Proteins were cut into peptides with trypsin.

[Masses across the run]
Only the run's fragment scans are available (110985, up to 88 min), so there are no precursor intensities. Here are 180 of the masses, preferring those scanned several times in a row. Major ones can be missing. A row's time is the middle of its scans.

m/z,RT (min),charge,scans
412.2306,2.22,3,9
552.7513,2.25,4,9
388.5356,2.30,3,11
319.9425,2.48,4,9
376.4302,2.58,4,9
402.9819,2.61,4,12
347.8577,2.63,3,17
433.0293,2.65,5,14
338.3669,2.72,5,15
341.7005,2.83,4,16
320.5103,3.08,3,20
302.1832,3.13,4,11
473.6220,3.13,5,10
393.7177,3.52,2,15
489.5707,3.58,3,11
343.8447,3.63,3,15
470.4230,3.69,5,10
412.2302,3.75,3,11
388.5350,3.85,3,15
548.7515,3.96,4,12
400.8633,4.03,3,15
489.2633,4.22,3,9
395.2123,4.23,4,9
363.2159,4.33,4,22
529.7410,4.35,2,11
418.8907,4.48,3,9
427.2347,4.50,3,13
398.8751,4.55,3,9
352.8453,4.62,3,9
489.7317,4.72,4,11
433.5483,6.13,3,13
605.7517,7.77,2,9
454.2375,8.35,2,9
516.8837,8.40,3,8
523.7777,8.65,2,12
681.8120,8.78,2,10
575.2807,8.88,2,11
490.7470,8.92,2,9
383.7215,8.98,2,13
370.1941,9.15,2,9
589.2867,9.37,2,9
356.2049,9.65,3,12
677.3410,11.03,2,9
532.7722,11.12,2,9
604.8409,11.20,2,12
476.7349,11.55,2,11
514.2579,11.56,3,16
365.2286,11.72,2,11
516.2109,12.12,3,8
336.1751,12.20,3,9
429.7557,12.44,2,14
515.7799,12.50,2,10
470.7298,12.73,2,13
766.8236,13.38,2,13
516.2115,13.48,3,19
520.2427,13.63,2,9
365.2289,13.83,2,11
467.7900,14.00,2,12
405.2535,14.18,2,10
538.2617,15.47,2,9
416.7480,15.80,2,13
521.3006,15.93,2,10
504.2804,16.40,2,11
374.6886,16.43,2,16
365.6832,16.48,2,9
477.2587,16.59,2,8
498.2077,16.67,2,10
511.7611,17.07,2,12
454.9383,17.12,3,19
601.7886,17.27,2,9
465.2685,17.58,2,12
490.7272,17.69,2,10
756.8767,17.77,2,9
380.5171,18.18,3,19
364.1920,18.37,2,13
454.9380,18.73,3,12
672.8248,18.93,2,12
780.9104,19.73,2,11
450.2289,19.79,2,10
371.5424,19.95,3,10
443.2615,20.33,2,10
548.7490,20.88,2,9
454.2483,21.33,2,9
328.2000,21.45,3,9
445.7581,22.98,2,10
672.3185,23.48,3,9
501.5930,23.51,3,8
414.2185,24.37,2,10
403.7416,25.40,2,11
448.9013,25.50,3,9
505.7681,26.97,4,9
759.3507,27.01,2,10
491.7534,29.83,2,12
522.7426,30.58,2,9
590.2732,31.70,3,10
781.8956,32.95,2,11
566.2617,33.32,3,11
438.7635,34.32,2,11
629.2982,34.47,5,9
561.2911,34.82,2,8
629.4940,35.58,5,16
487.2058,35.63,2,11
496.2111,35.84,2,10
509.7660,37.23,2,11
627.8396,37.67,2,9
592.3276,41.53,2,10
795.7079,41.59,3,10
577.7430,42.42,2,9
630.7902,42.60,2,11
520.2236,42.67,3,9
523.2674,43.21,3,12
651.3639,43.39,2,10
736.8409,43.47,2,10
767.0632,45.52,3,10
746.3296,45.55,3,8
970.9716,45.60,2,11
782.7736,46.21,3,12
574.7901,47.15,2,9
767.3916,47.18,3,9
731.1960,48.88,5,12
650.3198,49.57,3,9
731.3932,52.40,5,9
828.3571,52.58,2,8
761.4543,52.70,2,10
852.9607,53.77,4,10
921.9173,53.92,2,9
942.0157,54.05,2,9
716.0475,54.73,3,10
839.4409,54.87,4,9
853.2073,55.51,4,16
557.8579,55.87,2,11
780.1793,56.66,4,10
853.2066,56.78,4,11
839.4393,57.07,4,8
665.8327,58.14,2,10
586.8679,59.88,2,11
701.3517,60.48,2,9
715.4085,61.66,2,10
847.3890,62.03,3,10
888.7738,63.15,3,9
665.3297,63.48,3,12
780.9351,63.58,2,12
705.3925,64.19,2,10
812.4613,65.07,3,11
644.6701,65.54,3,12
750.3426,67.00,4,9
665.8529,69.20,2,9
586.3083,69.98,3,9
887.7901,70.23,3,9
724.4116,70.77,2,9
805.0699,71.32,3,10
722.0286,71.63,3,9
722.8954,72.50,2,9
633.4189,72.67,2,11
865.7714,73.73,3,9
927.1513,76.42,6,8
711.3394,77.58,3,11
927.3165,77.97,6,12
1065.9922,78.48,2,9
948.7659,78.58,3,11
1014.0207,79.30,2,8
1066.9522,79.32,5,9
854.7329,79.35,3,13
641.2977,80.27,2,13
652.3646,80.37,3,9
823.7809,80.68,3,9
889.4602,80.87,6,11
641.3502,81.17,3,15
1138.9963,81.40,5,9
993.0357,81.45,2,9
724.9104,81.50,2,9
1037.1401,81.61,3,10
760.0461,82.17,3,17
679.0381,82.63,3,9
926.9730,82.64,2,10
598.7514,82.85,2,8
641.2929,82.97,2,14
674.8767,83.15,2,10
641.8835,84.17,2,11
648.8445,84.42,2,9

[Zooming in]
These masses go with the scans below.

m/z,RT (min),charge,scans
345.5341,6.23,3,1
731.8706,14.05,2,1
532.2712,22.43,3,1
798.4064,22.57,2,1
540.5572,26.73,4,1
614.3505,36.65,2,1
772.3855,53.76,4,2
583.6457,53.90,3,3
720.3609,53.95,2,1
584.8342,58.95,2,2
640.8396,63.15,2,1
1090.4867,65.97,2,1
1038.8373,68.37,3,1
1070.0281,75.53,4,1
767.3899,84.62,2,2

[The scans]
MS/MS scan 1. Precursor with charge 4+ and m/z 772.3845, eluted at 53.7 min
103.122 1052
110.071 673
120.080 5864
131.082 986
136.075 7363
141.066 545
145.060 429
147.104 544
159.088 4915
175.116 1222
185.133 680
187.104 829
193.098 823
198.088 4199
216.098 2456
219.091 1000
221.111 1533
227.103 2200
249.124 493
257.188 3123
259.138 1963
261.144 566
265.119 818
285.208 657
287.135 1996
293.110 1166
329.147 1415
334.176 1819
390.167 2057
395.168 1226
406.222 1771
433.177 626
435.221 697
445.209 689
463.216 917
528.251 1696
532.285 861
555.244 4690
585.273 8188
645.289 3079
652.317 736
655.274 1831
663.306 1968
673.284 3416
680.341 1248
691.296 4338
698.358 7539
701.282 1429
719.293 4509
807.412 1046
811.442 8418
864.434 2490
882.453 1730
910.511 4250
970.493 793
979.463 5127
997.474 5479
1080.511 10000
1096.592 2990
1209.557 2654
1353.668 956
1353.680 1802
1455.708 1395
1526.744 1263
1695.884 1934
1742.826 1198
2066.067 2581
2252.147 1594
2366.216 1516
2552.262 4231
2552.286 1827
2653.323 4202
Possible peptides:
- ASGAFTGENSVEQIKDVGAEWVILGHSER (99%)
Ions assigned: {"1080.511": "b21-NH3++", "811.442": "y7+", "585.273": "y5+", "698.358": "y6+", "120.080": "imm. F", "910.511": "y8+", "2552.262": "y23+", "2653.323": "y24+", "198.088": "b3-H2O+", "1096.592": "y9+", "2066.067": "y18+", "216.098": "b3+", "287.135": "b4+", "259.138": "a4+", "1695.884": "y15+", "1353.680": "y12+", "406.222": "y7++", "528.251": "y4+", "2252.147": "y20+", "2366.216": "y21+", "1455.708": "y27-H2O++", "680.341": "y6-H2O+", "175.116": "y1+", "131.082": "a2+", "110.071": "imm. H", "141.066": "b2-H2O+", "249.124": "int FT", "145.060": "int SG"}

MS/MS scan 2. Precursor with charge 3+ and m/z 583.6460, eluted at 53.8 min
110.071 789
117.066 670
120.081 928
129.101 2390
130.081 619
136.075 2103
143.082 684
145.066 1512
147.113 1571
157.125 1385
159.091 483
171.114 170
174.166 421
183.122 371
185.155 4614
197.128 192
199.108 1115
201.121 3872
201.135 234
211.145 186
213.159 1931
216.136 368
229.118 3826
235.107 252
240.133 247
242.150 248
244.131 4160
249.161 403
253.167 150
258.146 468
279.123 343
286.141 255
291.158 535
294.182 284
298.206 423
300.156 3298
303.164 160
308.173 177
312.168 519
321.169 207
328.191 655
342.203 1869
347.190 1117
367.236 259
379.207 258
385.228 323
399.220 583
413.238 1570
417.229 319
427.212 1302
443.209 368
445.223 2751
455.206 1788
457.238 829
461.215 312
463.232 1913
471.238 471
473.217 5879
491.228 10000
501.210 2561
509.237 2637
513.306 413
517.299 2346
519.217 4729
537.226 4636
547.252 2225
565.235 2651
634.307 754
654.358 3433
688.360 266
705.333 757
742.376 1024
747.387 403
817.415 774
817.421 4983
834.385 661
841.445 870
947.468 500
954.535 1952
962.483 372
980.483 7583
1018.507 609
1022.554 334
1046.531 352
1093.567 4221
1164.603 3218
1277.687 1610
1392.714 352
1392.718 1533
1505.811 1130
Possible peptides:
- SGVLDLALYYHGLAEK (99%)
Ions assigned: {"980.483": "y8+", "817.421": "y7+", "1093.567": "y9+", "244.131": "b3+", "654.358": "y6+", "300.156": "int DLA", "1164.603": "y10+", "129.101": "y1-H2O+", "517.299": "y5+", "136.075": "imm. Y", "342.203": "int LDL", "1277.687": "y11+", "147.113": "y1+", "413.238": "int LDLA", "1392.718": "y12+", "1505.811": "y13+", "347.190": "y3+", "110.071": "imm. H", "117.066": "a2+", "471.238": "int YHGL", "258.146": "y2-H2O+", "962.483": "y8-H2O+", "216.136": "a3+", "379.207": "int HGLA", "242.150": "int GLA", "308.173": "int HGL"}

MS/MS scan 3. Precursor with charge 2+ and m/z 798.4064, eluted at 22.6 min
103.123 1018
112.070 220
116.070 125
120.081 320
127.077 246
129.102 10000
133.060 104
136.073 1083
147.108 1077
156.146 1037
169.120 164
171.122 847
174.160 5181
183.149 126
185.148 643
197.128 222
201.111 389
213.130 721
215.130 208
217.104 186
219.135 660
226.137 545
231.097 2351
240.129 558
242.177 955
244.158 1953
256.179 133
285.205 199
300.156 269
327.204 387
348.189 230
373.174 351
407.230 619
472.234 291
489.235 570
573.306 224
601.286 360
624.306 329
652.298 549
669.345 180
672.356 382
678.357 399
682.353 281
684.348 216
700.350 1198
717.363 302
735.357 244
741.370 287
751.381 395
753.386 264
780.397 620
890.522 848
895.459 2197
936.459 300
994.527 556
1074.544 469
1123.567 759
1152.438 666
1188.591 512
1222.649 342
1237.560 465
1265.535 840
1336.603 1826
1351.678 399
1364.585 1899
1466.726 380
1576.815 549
Possible peptides:
- KEDVEVPVYEYPK picked at isotope +1 (99%)
Ions assigned: {"129.102": "y1-H2O+", "895.459": "y7+", "700.350": "b6+", "136.073": "imm. Y", "1123.567": "y9+", "780.397": "y6-H2O+", "407.230": "y3+", "994.527": "y8+", "1188.591": "b10+", "672.356": "a6+", "1466.726": "y12+", "601.286": "b5+", "373.174": "b3+", "1222.649": "y10+", "472.234": "b4+", "682.353": "b6-H2O+", "669.345": "y11++"}

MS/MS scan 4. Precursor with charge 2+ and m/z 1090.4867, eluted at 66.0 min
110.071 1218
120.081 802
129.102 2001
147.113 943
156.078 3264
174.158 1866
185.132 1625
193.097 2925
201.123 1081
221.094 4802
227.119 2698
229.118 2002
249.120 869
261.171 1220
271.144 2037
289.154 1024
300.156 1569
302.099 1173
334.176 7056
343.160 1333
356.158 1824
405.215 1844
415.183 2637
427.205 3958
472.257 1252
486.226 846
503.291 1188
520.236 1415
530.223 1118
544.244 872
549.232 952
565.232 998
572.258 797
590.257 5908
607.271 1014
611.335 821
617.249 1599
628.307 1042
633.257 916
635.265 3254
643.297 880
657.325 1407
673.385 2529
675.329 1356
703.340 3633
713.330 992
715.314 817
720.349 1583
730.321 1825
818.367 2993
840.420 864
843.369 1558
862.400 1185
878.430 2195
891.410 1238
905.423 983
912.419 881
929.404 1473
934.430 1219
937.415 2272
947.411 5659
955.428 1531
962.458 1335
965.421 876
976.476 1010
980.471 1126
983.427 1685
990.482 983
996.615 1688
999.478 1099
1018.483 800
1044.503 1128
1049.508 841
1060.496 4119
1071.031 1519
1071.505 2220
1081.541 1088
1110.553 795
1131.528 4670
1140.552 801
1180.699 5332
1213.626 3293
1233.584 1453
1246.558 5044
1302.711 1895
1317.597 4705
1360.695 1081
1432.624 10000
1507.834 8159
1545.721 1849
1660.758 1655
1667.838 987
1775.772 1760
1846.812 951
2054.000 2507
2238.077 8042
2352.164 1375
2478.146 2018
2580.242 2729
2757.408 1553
Possible peptides:
- GYLADDIDADAIEDIYAEAH (99%)
Ions assigned: {"1432.624": "y13+", "334.176": "b3+", "590.257": "y5+", "947.411": "y8+", "1246.558": "y11+", "221.094": "b2+", "1317.597": "y12+", "1131.528": "y10+", "1060.496": "y9+", "703.340": "y6+", "156.078": "y1+", "635.265": "b6+", "818.367": "y7+", "193.097": "a2+", "415.183": "int LADD", "229.118": "int DI", "1545.721": "y14+", "405.215": "b4+", "356.158": "y3+", "1775.772": "y16+", "1660.758": "y15+", "617.249": "b6-H2O+", "300.156": "int LAD", "929.404": "y8-H2O+", "1233.584": "b12+", "520.236": "b5+", "934.430": "b9+", "110.071": "imm. H", "302.099": "int ADD", "201.123": "int DI-CO", "607.271": "a6+", "1846.812": "y17+"}

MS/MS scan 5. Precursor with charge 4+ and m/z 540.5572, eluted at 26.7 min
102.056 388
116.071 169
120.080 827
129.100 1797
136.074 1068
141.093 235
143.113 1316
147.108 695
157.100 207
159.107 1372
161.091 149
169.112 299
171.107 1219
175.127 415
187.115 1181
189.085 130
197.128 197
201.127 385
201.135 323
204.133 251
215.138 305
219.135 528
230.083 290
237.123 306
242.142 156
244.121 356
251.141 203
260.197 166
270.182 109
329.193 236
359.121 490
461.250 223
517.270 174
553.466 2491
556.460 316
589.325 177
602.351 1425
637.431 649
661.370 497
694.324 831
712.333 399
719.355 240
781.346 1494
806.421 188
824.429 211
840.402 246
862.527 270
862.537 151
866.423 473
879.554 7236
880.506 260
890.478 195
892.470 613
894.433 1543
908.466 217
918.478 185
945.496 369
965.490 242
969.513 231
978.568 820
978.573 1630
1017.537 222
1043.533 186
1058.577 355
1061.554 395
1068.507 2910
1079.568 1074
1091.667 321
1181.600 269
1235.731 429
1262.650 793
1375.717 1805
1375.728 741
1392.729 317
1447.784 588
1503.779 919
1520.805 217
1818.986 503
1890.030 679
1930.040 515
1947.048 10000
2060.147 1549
Possible peptides:
- VIGATNRPDQIDPAILRPGR (80%)
Ions assigned: {"1947.048": "y18+", "879.554": "y8+", "2060.147": "y19+", "1262.650": "b12-H2O+", "1890.030": "y17+", "1447.784": "y13+", "1930.040": "y18-NH3+", "1818.986": "y16+", "1235.731": "y11+", "862.527": "y8-NH3+", "329.193": "y3+", "270.182": "b3+"}

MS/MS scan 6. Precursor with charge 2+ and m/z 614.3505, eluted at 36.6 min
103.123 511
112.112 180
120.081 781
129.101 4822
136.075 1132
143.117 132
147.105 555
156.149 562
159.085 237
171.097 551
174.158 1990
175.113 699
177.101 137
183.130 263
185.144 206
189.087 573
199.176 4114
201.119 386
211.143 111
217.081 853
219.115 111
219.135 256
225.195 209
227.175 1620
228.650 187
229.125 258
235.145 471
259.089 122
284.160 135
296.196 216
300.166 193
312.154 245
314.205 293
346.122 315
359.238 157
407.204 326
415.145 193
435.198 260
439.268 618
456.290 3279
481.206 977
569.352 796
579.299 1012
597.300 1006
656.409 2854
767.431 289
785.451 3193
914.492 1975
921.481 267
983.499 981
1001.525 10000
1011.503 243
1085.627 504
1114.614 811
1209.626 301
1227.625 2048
Possible peptides:
- LLSEESLPAIR (99%)
Ions assigned: {"1001.525": "y9+", "456.290": "y4+", "785.451": "y7+", "656.409": "y6+", "914.492": "y8+", "227.175": "b2+", "217.081": "int SE", "1114.614": "y10+", "439.268": "y4-NH3+", "189.087": "int SE-CO", "346.122": "int SEE", "314.205": "b3+", "296.196": "b3-H2O+", "359.238": "y3+", "211.143": "int LP"}

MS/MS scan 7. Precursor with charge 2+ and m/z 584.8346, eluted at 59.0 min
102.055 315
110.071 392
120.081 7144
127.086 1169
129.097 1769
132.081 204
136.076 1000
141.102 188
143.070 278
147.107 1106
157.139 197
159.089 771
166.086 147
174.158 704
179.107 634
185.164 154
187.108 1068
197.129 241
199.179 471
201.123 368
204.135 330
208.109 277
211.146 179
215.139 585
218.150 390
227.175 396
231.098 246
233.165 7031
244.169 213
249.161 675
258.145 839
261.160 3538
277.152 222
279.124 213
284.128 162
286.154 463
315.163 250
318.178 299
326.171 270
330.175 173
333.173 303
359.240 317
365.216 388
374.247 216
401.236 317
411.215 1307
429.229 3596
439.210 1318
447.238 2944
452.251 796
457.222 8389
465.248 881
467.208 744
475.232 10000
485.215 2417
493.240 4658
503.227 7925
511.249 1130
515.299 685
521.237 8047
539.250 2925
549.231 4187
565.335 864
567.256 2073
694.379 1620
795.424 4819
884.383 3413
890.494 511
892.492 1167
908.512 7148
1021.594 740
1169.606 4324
Possible peptides:
- FLLTELSFAK (99%)
Ions assigned: {"908.512": "y8+", "120.081": "imm. F", "233.165": "a2+", "795.424": "y7+", "261.160": "b2+", "694.379": "y6+", "565.335": "y5+", "452.251": "y4+", "1021.594": "y9+", "890.494": "y8-H2O+", "218.150": "y2+", "365.216": "y3+", "201.123": "y2-NH3+", "102.055": "imm. E", "374.247": "b3+"}

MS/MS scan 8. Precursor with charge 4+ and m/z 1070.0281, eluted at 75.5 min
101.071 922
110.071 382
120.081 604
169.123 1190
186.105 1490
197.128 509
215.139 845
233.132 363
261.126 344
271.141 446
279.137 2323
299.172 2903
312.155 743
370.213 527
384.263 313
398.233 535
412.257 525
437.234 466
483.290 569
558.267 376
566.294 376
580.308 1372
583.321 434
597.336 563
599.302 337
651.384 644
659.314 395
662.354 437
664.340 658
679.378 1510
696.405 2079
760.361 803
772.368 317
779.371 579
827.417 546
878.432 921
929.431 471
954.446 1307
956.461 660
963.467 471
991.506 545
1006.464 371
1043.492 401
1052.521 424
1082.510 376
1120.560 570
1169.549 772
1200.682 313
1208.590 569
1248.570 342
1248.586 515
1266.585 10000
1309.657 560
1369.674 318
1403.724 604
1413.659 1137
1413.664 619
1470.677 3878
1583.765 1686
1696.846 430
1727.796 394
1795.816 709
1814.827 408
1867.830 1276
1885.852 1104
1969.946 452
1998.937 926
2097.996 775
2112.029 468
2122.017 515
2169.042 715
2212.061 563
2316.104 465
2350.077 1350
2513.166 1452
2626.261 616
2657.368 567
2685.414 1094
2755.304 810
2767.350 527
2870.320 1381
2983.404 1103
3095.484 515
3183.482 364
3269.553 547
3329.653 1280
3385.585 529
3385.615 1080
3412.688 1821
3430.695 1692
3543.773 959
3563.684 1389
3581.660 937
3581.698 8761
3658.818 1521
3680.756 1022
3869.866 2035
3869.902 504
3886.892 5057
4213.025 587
Possible peptides:
- LGQLANVPVDSSLLDEIYHDGDASALLGFPSQGHTTGYYR (99%)
Ions assigned: {"1266.585": "y11+", "3581.698": "y33+", "1470.677": "y13+", "299.172": "b3+", "696.405": "b7+", "1583.765": "y14+", "679.378": "b7-NH3+", "2513.166": "y23+", "3563.684": "y33-H2O+", "2870.320": "y26+", "580.308": "b6-NH3+", "2350.077": "y22+", "954.446": "y8+", "1413.659": "y12+", "2983.404": "y27+", "3680.756": "y34+", "101.071": "imm. Q", "2755.304": "y25+", "760.361": "y6+", "2097.996": "y20+", "1169.549": "y10+", "312.155": "int PVD", "2626.261": "y24+", "120.081": "imm. F", "483.290": "b5+", "597.336": "b6+", "3385.585": "y31+", "412.257": "b4+", "197.128": "int VP", "963.467": "y18++", "1696.846": "y15+", "659.314": "y5+", "110.071": "imm. H", "1082.510": "y9+", "566.294": "y15+++", "558.267": "y4+", "3183.482": "y29+", "1248.570": "y11-H2O+", "599.302": "int PVDSSL", "1369.674": "y38+++", "384.263": "a4+"}

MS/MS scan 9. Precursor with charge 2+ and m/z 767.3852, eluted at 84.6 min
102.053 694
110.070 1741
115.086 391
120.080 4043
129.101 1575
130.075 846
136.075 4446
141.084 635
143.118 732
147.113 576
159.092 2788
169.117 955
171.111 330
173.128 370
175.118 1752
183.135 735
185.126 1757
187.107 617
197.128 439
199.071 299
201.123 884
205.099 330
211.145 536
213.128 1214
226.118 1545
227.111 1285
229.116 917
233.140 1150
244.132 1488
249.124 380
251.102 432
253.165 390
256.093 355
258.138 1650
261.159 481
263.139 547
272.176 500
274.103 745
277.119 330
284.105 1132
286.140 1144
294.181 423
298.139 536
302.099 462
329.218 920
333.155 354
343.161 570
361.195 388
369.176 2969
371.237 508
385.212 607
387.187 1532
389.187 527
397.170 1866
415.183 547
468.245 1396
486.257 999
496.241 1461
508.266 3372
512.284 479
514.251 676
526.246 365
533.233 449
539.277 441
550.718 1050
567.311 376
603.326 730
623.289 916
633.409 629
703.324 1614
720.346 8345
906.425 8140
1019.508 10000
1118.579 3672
Possible peptides:
- EN[Deamidated]GLVLWPDFWR picked at isotope +1 (90%)
Ions assigned: {"1019.508": "y7+", "720.346": "y5+", "906.425": "y6+", "120.080": "imm. F", "1118.579": "y8+", "508.266": "y3+", "159.092": "imm. W", "397.170": "b4-H2O+", "175.118": "y1+", "703.324": "y5-NH3+", "387.187": "a4+", "496.241": "b5-H2O+", "286.140": "int N[Deamidated]GL", "486.257": "a5+", "623.289": "y4+", "274.103": "a3+", "143.118": "int GL-CO", "102.053": "a1+", "514.251": "b5+", "415.183": "b4+", "302.099": "b3+", "361.195": "y2+", "171.111": "int GL"}

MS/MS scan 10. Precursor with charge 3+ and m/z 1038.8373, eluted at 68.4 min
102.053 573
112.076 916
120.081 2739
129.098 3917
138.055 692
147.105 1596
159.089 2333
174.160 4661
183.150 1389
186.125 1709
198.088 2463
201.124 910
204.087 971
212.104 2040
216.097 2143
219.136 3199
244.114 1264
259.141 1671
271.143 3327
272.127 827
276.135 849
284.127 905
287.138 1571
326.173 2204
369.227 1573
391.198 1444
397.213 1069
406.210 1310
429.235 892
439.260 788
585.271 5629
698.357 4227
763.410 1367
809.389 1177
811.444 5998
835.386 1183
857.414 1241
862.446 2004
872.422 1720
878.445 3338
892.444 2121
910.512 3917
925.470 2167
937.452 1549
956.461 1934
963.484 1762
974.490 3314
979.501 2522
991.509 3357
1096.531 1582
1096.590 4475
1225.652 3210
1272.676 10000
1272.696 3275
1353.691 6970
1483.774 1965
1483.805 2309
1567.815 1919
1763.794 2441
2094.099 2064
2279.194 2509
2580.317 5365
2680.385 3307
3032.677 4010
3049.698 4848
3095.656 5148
Compared with scan 1, this peptide measures about 27.98 Da heavier. The peaks in common include that scan's b3+, b4+, y5+, y6+, y7+, y8+, y9+ and y12+.
Possible peptides:
- ASGAFTGENSVEQIK[Formyl]DVGAEWVILGHSER (90%)
Ions assigned: {"1353.691": "y12+", "811.444": "y7+", "585.271": "y5+", "2580.317": "y23+", "1096.590": "y9+", "698.357": "y6+", "910.512": "y8+", "974.490": "y17-NH3++", "1225.652": "y10+", "120.081": "imm. F", "198.088": "b3-H2O+", "159.089": "imm. W", "216.097": "b3+", "2094.099": "y18+", "862.446": "y15++", "1567.815": "y14+", "872.422": "b17-H2O++", "259.141": "a4+", "287.138": "b4+", "391.198": "y3+", "397.213": "y7-H2O++", "276.135": "int GAF", "272.127": "int DVG"}

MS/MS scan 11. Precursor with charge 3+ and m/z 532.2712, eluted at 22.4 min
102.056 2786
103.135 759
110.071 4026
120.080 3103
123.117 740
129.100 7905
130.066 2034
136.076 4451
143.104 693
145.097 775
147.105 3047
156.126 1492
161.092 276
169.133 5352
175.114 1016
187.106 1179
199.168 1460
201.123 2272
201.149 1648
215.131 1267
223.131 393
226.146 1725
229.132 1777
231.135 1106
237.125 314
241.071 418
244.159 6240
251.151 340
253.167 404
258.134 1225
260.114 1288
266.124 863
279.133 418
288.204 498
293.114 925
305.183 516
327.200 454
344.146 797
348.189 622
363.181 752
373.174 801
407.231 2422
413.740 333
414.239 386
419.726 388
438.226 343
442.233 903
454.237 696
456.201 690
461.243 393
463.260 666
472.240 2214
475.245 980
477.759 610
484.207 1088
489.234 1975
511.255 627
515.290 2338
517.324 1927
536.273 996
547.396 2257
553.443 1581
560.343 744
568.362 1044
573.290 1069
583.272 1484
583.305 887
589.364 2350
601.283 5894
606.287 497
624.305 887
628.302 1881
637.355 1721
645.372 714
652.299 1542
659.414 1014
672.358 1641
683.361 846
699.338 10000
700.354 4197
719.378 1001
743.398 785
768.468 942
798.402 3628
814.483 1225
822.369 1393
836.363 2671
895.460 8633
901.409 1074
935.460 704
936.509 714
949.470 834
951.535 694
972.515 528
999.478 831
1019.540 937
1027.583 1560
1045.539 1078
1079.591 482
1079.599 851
Possible peptides:
- KEDVEVPVYEYPK (99%)
Ions assigned: {"699.338": "y5+", "895.460": "y7+", "601.283": "b5+", "136.076": "imm. Y", "700.354": "b6+", "798.402": "y6+", "102.056": "imm. E", "407.231": "y3+", "472.240": "b4+", "489.234": "int PVYE", "672.358": "a6+", "652.299": "int PVYEY", "583.272": "b5-H2O+", "573.290": "a5+", "536.273": "y4+", "373.174": "b3+", "344.146": "int EDV"}

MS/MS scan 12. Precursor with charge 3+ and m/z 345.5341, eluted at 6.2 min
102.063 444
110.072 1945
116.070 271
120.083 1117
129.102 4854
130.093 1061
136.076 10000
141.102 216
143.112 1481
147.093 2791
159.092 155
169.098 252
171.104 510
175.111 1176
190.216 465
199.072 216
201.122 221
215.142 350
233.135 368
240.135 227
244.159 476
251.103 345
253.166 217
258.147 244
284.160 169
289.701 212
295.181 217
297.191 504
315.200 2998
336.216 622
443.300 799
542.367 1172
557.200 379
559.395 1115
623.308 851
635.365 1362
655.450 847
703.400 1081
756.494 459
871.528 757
Possible peptides:
- YDTLVKPAK (99%)
Ions assigned: {"136.076": "imm. Y", "129.102": "y1-H2O+", "315.200": "y3+", "542.367": "y5+", "655.450": "y6+", "443.300": "y4+", "871.528": "y8+", "297.191": "y3-H2O+", "756.494": "y7+", "251.103": "a2+", "169.098": "int PA", "201.122": "y2-NH3+", "141.102": "int PA-CO"}

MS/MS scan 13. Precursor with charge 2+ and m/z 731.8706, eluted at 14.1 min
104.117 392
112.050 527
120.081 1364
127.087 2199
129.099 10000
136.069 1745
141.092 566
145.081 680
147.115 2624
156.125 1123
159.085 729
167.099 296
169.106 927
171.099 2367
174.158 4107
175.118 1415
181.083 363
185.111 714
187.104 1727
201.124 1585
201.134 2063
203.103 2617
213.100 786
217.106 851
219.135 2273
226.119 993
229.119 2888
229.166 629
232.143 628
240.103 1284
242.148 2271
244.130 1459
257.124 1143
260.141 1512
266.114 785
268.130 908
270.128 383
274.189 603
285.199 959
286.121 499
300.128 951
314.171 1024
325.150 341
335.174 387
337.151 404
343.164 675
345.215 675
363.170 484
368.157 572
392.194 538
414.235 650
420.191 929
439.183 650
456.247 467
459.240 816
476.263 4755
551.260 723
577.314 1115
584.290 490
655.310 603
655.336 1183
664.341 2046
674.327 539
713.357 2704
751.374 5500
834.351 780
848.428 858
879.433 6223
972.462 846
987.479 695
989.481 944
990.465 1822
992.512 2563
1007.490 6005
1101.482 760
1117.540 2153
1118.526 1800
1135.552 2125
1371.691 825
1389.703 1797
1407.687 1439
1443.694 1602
Possible peptides: no confident match

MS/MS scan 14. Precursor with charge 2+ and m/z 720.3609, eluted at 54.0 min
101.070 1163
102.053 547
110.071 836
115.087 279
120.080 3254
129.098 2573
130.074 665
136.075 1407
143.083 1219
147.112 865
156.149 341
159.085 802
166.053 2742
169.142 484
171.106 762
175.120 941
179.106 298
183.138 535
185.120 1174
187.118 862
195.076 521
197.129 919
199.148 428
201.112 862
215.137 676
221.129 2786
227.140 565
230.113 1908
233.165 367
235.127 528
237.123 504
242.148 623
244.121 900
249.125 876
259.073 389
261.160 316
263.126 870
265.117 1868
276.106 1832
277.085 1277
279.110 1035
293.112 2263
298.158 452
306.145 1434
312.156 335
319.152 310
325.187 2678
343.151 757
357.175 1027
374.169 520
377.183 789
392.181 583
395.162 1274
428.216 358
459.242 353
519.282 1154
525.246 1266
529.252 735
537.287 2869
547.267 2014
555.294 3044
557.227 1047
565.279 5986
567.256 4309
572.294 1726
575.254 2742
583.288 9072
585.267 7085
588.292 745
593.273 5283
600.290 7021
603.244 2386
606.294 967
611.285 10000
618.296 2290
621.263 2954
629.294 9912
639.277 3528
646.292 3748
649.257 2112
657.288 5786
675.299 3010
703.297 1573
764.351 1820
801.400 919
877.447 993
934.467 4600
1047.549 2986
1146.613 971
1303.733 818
Possible peptides:
- EYVLGLSMELER picked at isotope +1 (50%)
Ions assigned: {"934.467": "y8+", "1047.549": "y9+", "293.112": "b2+", "265.117": "a2+", "764.351": "y6+", "136.075": "imm. Y", "877.447": "y7+", "1146.613": "y10+", "175.120": "y1+", "529.252": "y4-NH3+", "392.181": "b3+", "374.169": "b3-H2O+"}

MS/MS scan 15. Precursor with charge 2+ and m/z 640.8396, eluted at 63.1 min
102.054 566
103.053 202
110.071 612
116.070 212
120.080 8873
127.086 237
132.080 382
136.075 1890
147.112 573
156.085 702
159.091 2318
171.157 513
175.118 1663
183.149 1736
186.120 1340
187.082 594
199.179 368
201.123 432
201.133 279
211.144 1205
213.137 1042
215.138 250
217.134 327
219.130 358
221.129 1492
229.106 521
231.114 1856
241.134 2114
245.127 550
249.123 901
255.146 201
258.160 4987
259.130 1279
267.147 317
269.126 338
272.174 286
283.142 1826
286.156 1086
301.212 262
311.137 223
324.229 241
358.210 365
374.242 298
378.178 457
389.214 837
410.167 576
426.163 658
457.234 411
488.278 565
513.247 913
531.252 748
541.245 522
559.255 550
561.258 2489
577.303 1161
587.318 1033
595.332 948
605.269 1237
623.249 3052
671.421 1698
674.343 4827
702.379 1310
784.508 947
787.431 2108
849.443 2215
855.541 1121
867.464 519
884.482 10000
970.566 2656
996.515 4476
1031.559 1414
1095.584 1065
Possible peptides:
- FTFPIIGDVDR picked at isotope +1 (99%)
Ions assigned: {"884.482": "y8+", "120.080": "imm. F", "674.343": "y6+", "561.258": "y5+", "787.431": "y7+", "231.114": "b2-H2O+", "175.118": "y1+", "221.129": "a2+", "1031.559": "y9+", "249.123": "b2+", "389.214": "y3+", "867.464": "y8-NH3+", "378.178": "b3-H2O+", "358.210": "int FPI", "324.229": "int PII"}

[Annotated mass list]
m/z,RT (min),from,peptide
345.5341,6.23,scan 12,YDTLVKPAK
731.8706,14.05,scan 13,no label
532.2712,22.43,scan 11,KEDVEVPVYEYPK
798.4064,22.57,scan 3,KEDVEVPVYEYPK picked at isotope +1
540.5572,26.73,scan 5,VIGATNRPDQIDPAILRPGR (uncertain)
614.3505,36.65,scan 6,LLSEESLPAIR
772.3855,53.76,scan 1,ASGAFTGENSVEQIKDVGAEWVILGHSER
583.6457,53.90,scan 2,SGVLDLALYYHGLAEK
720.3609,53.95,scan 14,EYVLGLSMELER picked at isotope +1 (uncertain)
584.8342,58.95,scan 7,FLLTELSFAK
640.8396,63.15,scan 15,FTFPIIGDVDR picked at isotope +1
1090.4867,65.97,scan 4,GYLADDIDADAIEDIYAEAH
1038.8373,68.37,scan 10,ASGAFTGENSVEQIK[Formyl]DVGAEWVILGHSER
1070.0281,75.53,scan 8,LGQLANVPVDSSLLDEIYHDGDASALLGFPSQGHTTGYYR
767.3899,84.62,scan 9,EN[Deamidated]GLVLWPDFWR picked at isotope +1